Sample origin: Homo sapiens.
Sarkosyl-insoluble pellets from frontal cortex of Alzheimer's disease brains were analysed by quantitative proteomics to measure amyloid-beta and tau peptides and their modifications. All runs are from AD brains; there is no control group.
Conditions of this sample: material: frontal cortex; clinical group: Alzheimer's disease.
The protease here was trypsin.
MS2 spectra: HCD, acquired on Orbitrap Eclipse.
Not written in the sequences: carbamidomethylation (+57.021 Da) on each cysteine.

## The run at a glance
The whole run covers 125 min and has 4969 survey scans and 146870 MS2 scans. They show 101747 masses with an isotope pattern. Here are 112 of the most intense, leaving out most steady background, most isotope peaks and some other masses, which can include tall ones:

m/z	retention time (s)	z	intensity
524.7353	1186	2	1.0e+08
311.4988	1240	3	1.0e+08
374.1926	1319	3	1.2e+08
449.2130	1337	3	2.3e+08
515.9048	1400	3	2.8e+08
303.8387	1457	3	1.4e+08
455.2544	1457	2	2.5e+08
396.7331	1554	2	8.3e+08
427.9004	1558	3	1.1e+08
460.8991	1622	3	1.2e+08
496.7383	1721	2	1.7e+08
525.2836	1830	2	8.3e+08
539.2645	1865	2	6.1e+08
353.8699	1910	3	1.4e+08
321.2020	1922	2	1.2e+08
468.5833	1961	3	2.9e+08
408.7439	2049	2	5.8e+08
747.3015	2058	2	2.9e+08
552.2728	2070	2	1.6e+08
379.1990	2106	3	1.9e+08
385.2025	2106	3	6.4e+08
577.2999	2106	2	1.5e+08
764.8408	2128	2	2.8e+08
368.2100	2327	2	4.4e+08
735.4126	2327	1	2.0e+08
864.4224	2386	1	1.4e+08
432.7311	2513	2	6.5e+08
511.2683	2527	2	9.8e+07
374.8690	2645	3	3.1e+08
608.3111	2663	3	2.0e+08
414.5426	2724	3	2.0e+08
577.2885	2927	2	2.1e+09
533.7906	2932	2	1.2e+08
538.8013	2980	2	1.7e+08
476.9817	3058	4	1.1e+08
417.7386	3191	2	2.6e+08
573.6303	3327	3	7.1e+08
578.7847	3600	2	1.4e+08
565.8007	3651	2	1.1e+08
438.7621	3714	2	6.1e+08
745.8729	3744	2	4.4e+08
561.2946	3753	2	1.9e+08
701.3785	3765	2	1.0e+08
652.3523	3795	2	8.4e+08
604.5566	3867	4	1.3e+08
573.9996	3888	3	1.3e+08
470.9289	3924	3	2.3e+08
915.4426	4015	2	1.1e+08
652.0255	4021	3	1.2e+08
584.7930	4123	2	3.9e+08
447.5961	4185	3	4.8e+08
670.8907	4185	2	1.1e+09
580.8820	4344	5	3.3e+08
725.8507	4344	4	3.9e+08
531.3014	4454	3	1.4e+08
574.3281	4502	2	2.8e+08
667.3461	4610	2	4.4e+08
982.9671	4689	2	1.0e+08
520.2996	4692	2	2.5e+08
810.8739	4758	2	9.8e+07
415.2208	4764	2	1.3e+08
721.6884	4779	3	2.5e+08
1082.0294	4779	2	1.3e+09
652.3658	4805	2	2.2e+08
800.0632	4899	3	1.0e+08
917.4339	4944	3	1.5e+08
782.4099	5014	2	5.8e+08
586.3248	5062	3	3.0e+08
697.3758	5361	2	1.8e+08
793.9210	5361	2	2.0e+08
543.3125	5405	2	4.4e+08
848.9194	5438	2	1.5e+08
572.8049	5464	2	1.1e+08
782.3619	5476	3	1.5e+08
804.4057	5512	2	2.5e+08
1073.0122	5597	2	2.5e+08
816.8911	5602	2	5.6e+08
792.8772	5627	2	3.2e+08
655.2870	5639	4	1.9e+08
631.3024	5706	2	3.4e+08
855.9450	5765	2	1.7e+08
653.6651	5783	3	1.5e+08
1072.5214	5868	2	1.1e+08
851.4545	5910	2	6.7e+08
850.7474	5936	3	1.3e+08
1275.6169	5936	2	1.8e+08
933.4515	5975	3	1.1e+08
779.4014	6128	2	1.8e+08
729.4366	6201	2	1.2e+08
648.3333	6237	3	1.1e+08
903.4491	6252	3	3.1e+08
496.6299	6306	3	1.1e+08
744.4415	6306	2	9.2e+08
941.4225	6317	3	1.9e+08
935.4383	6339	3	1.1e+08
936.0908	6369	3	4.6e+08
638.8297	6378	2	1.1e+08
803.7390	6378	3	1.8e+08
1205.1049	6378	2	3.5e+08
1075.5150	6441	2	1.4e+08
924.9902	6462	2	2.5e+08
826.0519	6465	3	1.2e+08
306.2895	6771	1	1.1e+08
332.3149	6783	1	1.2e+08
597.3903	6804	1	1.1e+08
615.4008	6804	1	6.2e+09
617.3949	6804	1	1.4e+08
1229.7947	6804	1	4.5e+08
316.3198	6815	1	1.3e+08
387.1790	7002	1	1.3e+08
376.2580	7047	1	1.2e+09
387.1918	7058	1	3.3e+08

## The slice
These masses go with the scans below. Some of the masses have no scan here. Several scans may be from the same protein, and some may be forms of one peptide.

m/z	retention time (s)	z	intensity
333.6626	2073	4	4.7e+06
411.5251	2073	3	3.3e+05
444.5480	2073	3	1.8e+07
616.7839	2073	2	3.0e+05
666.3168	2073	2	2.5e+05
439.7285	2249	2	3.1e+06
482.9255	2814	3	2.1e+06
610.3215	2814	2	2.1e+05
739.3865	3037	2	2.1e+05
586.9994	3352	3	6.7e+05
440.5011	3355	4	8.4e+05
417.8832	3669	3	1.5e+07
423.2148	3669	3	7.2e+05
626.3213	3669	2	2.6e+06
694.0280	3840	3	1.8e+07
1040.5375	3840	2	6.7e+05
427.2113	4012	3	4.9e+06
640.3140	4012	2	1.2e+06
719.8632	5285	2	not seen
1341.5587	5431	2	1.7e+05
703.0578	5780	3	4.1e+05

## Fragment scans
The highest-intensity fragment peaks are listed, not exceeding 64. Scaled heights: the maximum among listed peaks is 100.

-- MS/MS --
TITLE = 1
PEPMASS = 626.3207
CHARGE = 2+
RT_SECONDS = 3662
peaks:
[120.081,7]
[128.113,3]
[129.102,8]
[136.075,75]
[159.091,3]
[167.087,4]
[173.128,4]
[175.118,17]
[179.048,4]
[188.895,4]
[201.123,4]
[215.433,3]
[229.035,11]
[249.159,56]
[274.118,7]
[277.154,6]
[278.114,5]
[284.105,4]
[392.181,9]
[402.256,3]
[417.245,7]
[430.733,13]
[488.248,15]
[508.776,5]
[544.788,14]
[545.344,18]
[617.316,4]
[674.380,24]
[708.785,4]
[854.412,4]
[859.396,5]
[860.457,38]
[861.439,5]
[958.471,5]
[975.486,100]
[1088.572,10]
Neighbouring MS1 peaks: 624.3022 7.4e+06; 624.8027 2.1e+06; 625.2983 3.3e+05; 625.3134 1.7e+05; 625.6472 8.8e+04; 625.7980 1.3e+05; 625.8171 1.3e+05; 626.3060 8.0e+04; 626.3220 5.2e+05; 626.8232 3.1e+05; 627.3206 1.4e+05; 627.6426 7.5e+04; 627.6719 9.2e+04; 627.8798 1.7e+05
Fragment assignments: Imm-Y at 136.075, Imm-W at 159.091, y1 at 175.118, a2 at 249.159, b2 at 277.154, b3 at 392.181, y3 at 417.245, y6++ at 430.733, y7++ at 488.248, y8++ at 544.788, y4 at 545.344, precursor-H2O++ at 617.316, y5 at 674.380, y6 at 860.457, y7 at 975.486, y8 at 1088.572
Peptide: YIDWEKLER
Conf.: 99%
From: Protein kinase C beta type (PRKCB, P05771)

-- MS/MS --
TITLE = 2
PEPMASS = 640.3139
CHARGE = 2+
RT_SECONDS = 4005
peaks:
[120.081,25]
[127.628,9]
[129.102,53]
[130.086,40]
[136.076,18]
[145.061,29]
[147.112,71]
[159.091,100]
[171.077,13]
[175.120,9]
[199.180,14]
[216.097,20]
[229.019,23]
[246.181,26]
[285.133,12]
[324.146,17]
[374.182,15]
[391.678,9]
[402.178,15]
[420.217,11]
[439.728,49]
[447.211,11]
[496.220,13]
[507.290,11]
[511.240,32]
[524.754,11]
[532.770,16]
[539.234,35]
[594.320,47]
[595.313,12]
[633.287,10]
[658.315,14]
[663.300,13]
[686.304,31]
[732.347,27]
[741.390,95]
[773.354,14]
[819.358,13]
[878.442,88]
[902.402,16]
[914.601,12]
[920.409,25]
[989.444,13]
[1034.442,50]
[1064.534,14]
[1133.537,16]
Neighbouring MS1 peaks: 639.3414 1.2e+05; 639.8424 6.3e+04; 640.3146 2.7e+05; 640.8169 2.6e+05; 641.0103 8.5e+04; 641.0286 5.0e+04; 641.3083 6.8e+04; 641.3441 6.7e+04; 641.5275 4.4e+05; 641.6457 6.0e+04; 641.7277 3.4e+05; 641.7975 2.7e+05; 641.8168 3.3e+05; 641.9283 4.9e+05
Fragment assignments: Imm-F at 120.081, y1-H2O at 129.102, y1-NH3 at 130.086, b2 at 145.061, y1 at 147.112, Imm-W at 159.091, b3 at 216.097, y2 at 246.181, internal HF at 285.133, internal WH at 324.146, a4 at 374.182, b4 at 402.178, y7++ at 439.728, internal FSFN at 496.220, y4 at 507.290, a5 at 511.240, y8++ at 532.770, b5 at 539.234, y5 at 594.320, b6 at 686.304, y6 at 741.390, y7 at 878.442, b8-H2O at 902.402, b8 at 920.409, b9 at 1034.442, y8 at 1064.534
Peptide: SGAWHFSFNVK
Conf.: 99%
From: Band 4.1-like protein 3 (EPB41L3, Q9Y2J2)

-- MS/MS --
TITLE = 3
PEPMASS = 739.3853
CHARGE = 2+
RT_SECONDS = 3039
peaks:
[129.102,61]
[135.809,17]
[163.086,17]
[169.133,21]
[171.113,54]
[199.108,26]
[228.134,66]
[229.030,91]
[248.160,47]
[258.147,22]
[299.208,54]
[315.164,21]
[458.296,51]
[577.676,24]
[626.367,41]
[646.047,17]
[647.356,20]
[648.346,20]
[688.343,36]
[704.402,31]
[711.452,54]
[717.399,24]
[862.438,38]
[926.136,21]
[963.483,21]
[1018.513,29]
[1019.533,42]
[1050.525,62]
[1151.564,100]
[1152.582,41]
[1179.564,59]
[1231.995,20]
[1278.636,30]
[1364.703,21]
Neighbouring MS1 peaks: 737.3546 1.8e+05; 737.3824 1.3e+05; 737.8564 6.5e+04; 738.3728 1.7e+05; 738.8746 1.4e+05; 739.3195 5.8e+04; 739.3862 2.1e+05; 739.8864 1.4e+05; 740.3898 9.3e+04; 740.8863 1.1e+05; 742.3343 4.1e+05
Fragment assignments: y1-H2O at 129.102, b2 at 171.113, b3 at 228.134, y2-NH3 at 258.147, internal GGVT at 315.164, y5 at 647.356, y7 at 862.438, y8 at 963.483, y9 at 1050.525, y10 at 1151.564, y13 at 1364.703
Peptide: IGGVTSTSQSWVQK
Conf.: 99%
From: Band 4.1-like protein 3 (EPB41L3, Q9Y2J2)

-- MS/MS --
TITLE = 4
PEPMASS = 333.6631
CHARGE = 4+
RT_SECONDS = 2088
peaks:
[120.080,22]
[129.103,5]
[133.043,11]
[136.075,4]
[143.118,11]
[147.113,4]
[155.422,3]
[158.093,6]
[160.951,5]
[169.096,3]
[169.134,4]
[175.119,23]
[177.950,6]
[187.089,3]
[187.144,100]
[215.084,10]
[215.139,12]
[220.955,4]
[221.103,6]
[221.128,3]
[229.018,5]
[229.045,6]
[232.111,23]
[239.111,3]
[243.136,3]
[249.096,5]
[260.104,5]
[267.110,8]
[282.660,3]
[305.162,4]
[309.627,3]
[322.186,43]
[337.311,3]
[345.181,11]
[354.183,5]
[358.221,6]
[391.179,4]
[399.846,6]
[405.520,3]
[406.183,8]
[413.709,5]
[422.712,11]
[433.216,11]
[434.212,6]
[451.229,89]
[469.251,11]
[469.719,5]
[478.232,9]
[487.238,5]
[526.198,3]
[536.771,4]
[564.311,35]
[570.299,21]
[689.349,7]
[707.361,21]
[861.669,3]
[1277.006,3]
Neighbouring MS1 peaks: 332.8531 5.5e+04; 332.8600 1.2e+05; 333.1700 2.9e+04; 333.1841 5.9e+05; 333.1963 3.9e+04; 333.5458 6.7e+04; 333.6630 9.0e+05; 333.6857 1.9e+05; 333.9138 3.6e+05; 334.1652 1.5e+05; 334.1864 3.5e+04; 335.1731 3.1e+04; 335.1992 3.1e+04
Fragment assignments: Imm-F at 120.080, Imm-C(cam) at 133.043, y1-NH3 at 158.093, y1 at 175.119, a2 at 232.111, b2 at 260.104, y2-NH3 at 305.162, y2 at 322.186, y5-H2O++ at 345.181, y5++ at 354.183, y6-H2O++ at 413.709, y6++ at 422.712, y3 at 469.251, y7-H2O++ at 478.232, y7++ at 487.238, y8++ at 536.771, y4 at 570.299, y5-H2O at 689.349, y5 at 707.361
Peptide: VCVEHHTFFR
Conf.: 99%
From: Band 4.1-like protein 3 (EPB41L3, Q9Y2J2) (or a close relative)

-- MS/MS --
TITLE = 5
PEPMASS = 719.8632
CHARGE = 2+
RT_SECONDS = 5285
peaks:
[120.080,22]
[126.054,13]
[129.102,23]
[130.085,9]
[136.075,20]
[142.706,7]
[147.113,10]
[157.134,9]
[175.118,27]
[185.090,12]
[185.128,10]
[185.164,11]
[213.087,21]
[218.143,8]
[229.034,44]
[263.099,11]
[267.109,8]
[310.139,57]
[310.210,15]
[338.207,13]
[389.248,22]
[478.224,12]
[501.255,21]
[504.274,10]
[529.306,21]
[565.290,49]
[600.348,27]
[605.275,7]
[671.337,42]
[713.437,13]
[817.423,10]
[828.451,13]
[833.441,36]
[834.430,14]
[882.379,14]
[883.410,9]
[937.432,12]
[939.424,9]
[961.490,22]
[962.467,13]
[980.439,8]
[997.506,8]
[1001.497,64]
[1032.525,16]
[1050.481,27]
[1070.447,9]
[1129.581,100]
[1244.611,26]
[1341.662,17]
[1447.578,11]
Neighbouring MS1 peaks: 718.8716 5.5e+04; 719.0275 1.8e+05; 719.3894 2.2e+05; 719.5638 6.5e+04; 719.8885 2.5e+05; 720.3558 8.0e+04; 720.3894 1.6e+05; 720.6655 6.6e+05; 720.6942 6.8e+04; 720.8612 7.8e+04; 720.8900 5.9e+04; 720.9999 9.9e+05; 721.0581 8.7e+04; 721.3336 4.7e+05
Fragment assignments: y1 at 175.118, internal PD-CO at 185.090, internal PD at 213.087, b3 at 310.139, y3 at 389.248, b5 at 478.224, y4 at 504.274, y10++ at 565.290, y12++ at 671.337, y7 at 833.441, y8 at 961.490, y9 at 1032.525, b10 at 1050.481, y10 at 1129.581, y11 at 1244.611, y12 at 1341.662
Peptide: PPDPAQLSEDITR
Conf.: 99%
From: Band 4.1-like protein 3 (EPB41L3, Q9Y2J2)

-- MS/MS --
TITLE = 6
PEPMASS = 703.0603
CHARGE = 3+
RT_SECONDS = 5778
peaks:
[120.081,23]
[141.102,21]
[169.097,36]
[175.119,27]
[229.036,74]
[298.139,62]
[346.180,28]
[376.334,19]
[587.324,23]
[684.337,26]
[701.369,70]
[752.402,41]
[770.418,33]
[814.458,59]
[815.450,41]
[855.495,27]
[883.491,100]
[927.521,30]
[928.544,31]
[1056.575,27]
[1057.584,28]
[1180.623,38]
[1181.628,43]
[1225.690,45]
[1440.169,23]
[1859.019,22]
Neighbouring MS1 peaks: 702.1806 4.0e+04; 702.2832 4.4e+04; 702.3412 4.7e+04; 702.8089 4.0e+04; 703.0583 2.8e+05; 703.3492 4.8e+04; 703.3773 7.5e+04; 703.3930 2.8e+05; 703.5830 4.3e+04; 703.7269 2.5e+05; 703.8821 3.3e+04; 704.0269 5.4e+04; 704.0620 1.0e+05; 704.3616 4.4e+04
Fragment assignments: b2-NH3++ at 120.081, internal PA-CO at 141.102, internal PA at 169.097, y1 at 175.119, internal PAE at 298.139, y3 at 346.180, y5 at 587.324, y6-NH3 at 684.337, y6 at 701.369, b7-H2O at 752.402, b7 at 770.418, y7 at 814.458, a8 at 855.495, b8 at 883.491, y8 at 927.521, y9 at 1056.575, y9 iso1 at 1057.584, b11 at 1180.623, b11 iso1 at 1181.628
Peptide: VRQDLASLPAELINQIGNR
Conf.: 99%
From: Nucleus accumbens-associated protein 1 (NACC1, Q96RE7)

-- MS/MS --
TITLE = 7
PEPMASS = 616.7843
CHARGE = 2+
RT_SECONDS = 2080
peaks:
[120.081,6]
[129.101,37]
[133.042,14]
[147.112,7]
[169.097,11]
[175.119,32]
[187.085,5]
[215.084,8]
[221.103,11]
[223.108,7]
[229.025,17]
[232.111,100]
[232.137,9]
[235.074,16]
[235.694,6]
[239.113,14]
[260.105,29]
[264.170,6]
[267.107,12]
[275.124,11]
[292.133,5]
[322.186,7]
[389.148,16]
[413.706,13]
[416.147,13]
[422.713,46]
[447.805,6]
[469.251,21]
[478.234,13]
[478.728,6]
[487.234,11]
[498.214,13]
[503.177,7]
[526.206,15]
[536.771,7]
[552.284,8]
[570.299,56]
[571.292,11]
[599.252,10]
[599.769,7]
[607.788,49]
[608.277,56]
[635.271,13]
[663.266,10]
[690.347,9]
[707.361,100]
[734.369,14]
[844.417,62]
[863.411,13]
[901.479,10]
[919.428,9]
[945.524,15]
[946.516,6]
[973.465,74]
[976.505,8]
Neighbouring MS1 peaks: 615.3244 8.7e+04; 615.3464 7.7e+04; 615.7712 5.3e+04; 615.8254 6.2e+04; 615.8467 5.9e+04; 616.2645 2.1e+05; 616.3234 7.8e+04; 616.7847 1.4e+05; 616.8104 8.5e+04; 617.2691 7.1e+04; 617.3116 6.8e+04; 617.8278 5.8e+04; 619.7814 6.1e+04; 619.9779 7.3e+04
Against scan 4, this peptide measures about 99.07 Da lighter. The two peak together, so the shorter may have broken off the longer in the ion source. Shared peaks include that scan's y1, y2, y3, y4, y5, y6++, y7++ and y8++.
Fragment assignments: Imm-F at 120.081, a1 at 133.042, y1 at 175.119, internal HT-H2O at 221.103, a2 at 232.111, internal HT at 239.113, b2 at 260.105, internal EH at 267.107, internal HH at 275.124, y2 at 322.186, b3 at 389.148, y6-H2O++ at 413.706, y6++ at 422.713, y3 at 469.251, y7-H2O++ at 478.234, y7++ at 487.234, a4 at 498.214, b4 at 526.206, y8++ at 536.771, y4 at 570.299, precursor-NH3++ at 608.277, a5 at 635.271, b5 at 663.266, y5 at 707.361, y6 at 844.417, y7 at 973.465
Peptide: CVEHHTFFR
Conf.: 99%
From: Band 4.1-like protein 3 (EPB41L3, Q9Y2J2) (or a close relative)

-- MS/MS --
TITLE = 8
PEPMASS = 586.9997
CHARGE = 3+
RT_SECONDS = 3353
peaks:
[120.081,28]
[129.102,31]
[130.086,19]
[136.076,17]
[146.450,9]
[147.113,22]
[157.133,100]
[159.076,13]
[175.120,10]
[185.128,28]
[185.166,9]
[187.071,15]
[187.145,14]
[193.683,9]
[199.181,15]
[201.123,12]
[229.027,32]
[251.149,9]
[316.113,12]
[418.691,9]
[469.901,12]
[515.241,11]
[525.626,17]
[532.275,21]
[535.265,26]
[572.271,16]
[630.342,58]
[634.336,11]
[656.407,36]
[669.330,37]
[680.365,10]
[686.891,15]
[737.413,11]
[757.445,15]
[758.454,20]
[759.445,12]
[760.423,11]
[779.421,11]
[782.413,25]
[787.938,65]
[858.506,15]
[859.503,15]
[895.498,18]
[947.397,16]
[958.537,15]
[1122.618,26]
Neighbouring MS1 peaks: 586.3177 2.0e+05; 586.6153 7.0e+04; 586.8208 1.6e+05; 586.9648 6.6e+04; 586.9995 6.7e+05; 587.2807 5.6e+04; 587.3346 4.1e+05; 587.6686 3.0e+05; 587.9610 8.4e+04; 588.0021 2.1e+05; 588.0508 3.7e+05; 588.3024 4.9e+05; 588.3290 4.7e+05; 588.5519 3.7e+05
Fragment assignments: y1-H2O at 129.102, y1-NH3 at 130.086, y1 at 147.113, a2 at 157.133, internal EG-CO at 159.076, b2 at 185.128, internal EG at 187.071, y2-NH3 at 201.123, internal LH at 251.149, y5-NH3 at 515.241, y14+++ at 525.626, y5 at 532.275, y11++ at 630.342, y6 at 669.330, y12++ at 686.891, y13++ at 737.413, y14-NH3++ at 779.421, y7 at 782.413, y14++ at 787.938, y8 at 895.498, y10 at 1122.618
Peptide: AITTLHNLLLHQEGAK
Conf.: 99%
From: Catenin beta-1 (CTNNB1, P35222)

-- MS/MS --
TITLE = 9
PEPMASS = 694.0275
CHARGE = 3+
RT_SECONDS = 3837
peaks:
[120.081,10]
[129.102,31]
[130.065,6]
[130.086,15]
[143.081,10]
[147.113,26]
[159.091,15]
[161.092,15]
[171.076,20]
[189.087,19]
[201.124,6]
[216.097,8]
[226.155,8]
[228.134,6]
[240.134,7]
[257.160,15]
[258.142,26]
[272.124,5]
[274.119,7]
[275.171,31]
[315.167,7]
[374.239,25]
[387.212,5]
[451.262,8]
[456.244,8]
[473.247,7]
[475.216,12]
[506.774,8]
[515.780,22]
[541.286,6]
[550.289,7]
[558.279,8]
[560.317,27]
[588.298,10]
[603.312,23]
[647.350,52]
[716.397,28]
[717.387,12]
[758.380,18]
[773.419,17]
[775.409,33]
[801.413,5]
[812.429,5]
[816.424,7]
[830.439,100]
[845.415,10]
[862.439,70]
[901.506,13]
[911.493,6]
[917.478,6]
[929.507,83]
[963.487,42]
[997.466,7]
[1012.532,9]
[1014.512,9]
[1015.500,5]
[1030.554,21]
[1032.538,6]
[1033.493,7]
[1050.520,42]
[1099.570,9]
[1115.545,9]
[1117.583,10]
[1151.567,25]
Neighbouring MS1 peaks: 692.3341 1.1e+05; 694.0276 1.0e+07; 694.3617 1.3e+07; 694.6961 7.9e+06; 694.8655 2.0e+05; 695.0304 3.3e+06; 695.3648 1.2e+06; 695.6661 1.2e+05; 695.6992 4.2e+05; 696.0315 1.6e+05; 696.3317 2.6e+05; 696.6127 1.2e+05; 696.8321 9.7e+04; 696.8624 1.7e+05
Against scan 3, this peptide measures about 602.30 Da heavier. The peaks in common include scan 3's y5, y7, y8, y9 and y10. Shifted by that mass: scan 3's b2 to 773.419 (b7 here), b3 to 830.439 (b8 here).
Fragment assignments: Imm-F at 120.081, y1-H2O at 129.102, y1-NH3 at 130.086, y1 at 147.113, Imm-W at 159.091, internal TS-CO at 161.092, internal TS-H2O at 171.076, internal TS at 189.087, internal VT at 201.124, internal SQ at 216.097, b2 at 226.155, internal VQ at 228.134, y2-H2O at 257.160, y2-NH3 at 258.142, internal SW at 274.119, y2 at 275.171, internal GGVT at 315.167, y3 at 374.239, b7++ at 387.212, b4 at 456.244, y8-H2O++ at 473.247, internal PTEF at 475.216, b10-H2O++ at 506.774, b10++ at 515.780, b11-H2O++ at 550.289, y4 at 560.317, internal PTEFI at 588.298, b5 at 603.312, y5 at 647.350, b6 at 716.397, y6-NH3 at 758.380, b7 at 773.419, y6 at 775.409, b8-H2O at 812.429, b8 at 830.439, y7-NH3 at 845.415, y7 at 862.439, a9 at 901.506, b9-H2O at 911.493, b9 at 929.507, y8 at 963.487, b10 at 1030.554, y9-NH3 at 1033.493, y9 at 1050.520, b11-H2O at 1099.570, b11 at 1117.583, y10 at 1151.567
Peptide: KPTEFIGGVTSTSQSWVQK
Conf.: 99%
From: Band 4.1-like protein 3 (EPB41L3, Q9Y2J2)

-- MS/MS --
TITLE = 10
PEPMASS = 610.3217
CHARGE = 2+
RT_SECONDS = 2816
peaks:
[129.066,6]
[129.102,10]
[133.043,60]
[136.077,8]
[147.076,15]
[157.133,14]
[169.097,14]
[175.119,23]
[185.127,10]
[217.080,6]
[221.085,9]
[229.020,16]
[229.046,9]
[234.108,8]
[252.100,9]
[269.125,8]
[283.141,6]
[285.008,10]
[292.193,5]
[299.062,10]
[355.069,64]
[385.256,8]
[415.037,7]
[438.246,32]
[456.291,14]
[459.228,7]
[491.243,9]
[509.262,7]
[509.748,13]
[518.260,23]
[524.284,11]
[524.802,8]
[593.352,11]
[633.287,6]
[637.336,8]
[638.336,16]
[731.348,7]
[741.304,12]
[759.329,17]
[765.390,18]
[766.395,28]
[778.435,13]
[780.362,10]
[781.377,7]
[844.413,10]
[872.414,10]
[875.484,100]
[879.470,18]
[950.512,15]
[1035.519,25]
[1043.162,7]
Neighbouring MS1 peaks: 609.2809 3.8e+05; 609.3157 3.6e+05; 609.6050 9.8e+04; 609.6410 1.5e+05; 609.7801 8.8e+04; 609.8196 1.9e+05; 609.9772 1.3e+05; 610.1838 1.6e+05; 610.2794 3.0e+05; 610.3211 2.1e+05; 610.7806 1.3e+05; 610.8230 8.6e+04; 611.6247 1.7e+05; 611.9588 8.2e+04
Fragment assignments: Imm-C(cam) at 133.043, a2 at 157.133, y1 at 175.119, b2 at 185.127, internal PAN at 283.141, y3 at 385.256, y8++ at 438.246, y4 at 456.291, y9-NH3++ at 509.748, y9++ at 518.260, y5 at 593.352, y7 at 778.435, y8 at 875.484, y9 at 1035.519
Peptide: ALCPANHAPLR
Conf.: 99%
From: Catenin beta-1 (CTNNB1, P35222)

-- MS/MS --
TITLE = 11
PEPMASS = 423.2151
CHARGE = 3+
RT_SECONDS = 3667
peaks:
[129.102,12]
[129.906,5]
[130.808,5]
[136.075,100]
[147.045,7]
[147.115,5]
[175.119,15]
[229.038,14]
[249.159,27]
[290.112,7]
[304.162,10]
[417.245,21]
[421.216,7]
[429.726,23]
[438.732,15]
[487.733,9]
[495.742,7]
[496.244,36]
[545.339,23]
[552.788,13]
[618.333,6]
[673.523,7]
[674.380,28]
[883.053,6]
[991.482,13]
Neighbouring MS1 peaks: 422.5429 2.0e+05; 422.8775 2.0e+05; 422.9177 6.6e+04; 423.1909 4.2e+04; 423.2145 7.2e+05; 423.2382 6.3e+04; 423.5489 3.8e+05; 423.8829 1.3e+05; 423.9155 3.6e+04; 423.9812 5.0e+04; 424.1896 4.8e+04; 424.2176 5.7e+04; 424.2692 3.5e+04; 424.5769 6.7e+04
Compared with scan 1, this peptide measures about 16.00 Da heavier. Recurring here: scan 1's y1, y3, y4 and y5. Moved by the same mass, divided by the ion's charge: scan 1's y6++ to 438.732, y7 to 991.482, y7++ to 496.244, y8++ to 552.788.
Fragment assignments: Imm-Y at 136.075, y1 at 175.119, a2 at 249.159, y2 at 304.162, y3 at 417.245, y6-H2O++ at 429.726, y6++ at 438.732, y7-NH3++ at 487.733, y7++ at 496.244, y4 at 545.339, y8++ at 552.788, y5 at 674.380, y7 at 991.482
Peptide: YIDW[+15.9949]EKLER
Conf.: 90%
From: Protein kinase C beta type (PRKCB, P05771)

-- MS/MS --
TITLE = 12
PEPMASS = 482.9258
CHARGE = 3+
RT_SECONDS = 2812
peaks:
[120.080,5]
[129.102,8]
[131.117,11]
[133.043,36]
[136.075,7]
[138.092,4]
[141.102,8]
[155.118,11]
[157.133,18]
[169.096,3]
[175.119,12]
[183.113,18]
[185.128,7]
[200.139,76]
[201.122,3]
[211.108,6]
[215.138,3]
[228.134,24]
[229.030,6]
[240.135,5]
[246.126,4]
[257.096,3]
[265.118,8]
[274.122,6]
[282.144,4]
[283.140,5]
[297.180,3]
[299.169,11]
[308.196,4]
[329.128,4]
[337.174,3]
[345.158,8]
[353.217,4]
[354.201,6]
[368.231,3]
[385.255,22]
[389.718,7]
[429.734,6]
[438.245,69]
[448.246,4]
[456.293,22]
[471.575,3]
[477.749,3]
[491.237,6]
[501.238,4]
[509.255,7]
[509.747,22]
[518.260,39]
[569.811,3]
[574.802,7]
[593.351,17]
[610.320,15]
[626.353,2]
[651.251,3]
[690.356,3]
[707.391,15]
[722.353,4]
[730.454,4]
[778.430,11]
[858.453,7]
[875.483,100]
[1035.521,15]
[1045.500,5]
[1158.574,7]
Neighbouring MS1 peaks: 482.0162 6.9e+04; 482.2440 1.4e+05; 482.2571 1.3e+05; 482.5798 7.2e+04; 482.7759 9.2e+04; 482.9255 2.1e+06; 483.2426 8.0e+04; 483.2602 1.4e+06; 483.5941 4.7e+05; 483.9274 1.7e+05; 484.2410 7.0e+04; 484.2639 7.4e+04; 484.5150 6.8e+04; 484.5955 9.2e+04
Relative to scan 10, this peptide measures about 227.13 Da heavier. Shared peaks include scan 10's y3, y4, y5, y7, y8, y8++, y9 and y9++.
Fragment assignments: Imm-C(cam) at 133.043, internal PA-CO at 141.102, internal LA-CO at 157.133, internal PA at 169.096, y1 at 175.119, internal LA at 185.128, a2 at 200.139, b2-NH3 at 211.108, b2 at 228.134, internal LC-CO at 246.126, internal LC at 274.122, b3-NH3 at 282.144, internal PAN at 283.140, y5++ at 297.180, b3 at 299.169, internal CPA at 329.128, internal ALC at 345.158, y6++ at 354.201, y3-NH3 at 368.231, y3 at 385.255, y7++ at 389.718, y8-NH3++ at 429.734, y8++ at 438.245, y4 at 456.293, internal PANHA at 491.237, y9-NH3++ at 509.747, y9++ at 518.260, y10++ at 574.802, y5 at 593.351, y11++ at 610.320, y6 at 707.391, y7 at 778.430, y8-NH3 at 858.453, y8 at 875.483, y9 at 1035.521
Peptide: NLALCPANHAPLR
Conf.: 99%
From: Catenin beta-1 (CTNNB1, P35222)

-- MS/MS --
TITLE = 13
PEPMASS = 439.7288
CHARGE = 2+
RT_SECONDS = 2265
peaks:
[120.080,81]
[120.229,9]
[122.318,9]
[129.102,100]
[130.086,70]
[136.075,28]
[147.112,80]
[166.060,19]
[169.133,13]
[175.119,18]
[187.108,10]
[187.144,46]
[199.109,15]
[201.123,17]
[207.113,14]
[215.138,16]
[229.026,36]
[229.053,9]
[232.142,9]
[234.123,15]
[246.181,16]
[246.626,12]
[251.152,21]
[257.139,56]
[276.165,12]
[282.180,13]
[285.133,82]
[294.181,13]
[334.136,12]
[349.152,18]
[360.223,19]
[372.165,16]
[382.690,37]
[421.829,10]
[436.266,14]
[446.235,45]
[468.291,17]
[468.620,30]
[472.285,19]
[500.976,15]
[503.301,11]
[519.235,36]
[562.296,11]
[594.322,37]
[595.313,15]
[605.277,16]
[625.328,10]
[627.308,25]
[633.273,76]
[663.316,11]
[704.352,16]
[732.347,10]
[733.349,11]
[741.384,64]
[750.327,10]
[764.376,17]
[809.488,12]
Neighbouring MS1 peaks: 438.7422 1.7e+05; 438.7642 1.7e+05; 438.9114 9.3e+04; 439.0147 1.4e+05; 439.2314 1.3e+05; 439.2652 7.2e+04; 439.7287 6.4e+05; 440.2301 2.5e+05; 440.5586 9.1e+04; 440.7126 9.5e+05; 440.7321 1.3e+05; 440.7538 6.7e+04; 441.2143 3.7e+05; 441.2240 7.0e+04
Relative to scan 2, this peptide measures about 401.17 Da lighter. Recurring here: that scan's y1, y2, y5 and y6. Shifted by that mass: scan 2's b6 to 285.133 (b2 here), b8 to 519.235 (b4 here), b9 to 633.273 (b5 here).
Fragment assignments: Imm-F at 120.080, y1-H2O at 129.102, y1-NH3 at 130.086, y1 at 147.112, y2 at 246.181, a2 at 257.139, b2 at 285.133, internal SFN at 349.152, y3 at 360.223, b3 at 372.165, b4 at 519.235, y5 at 594.322, a5 at 605.277, b5 at 633.273, a6 at 704.352, b6 at 732.347, y6 at 741.384
Peptide: HFSFNVK
Conf.: 99%
From: Band 4.1-like protein 3 (EPB41L3, Q9Y2J2)

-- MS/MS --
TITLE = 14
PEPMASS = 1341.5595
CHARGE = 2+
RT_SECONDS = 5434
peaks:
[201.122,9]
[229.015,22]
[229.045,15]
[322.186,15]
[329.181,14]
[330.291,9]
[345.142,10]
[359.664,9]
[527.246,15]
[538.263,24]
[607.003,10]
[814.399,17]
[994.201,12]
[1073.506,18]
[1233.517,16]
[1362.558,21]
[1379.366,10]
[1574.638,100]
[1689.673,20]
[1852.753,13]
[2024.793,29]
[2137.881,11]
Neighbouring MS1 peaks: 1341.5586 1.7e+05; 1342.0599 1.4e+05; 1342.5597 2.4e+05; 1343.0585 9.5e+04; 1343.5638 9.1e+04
Fragment assignments: b2 at 201.122, y2 at 322.186, b3 at 329.181, internal QSE at 345.142, b5-H2O at 527.246, y4 at 538.263, y6 at 814.399, y9 at 1073.506, y10 at 1233.517, y11 at 1362.558, y13 at 1574.638, y14 at 1689.673, y15 at 1852.753, y17 at 2024.793, y18 at 2137.881
Peptide: TVQSELGDYDPDECGSDYISEFR
Conf.: 99%
From: Band 4.1-like protein 3 (EPB41L3, Q9Y2J2)

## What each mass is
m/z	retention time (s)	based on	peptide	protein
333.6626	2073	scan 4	VCVEHHTFFR	EPB41L3 (or a close relative)
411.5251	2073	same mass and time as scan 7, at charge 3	CVEHHTFFR	EPB41L3 (or a close relative)
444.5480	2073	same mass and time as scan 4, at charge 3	VCVEHHTFFR	EPB41L3 (or a close relative)
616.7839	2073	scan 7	CVEHHTFFR	EPB41L3 (or a close relative)
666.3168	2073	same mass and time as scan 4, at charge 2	VCVEHHTFFR	EPB41L3 (or a close relative)
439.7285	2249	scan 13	HFSFNVK	EPB41L3
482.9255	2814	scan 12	NLALCPANHAPLR	CTNNB1
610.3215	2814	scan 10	ALCPANHAPLR	CTNNB1
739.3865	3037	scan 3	IGGVTSTSQSWVQK	EPB41L3
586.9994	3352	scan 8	AITTLHNLLLHQEGAK	CTNNB1
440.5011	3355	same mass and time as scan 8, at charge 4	AITTLHNLLLHQEGAK	CTNNB1
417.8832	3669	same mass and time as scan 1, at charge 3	YIDWEKLER	PRKCB
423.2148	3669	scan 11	YIDW[+15.9949]EKLER	PRKCB
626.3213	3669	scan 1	YIDWEKLER	PRKCB
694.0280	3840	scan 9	KPTEFIGGVTSTSQSWVQK	EPB41L3
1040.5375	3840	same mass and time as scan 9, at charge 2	KPTEFIGGVTSTSQSWVQK	EPB41L3
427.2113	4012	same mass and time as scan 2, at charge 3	SGAWHFSFNVK	EPB41L3
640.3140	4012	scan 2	SGAWHFSFNVK	EPB41L3
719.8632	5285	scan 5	PPDPAQLSEDITR	EPB41L3
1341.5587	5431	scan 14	TVQSELGDYDPDECGSDYISEFR	EPB41L3
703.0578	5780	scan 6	VRQDLASLPAELINQIGNR	NACC1

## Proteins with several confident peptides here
- Scans 2, 3, 4, 5, 7, 9, 13 and 14: 8 peptides of Band 4.1-like protein 3 (EPB41L3, Q9Y2J2). These scans cover residues 177-187, 190-202, 232-254, 379-388 and 807-825 of its 1087 residues. 2 of the peptides could also come from a close relative.
- Scans 8, 10 and 12: 3 peptides of Catenin beta-1 (CTNNB1, P35222). These scans cover residues 255-270 and 516-528 of its 781 residues.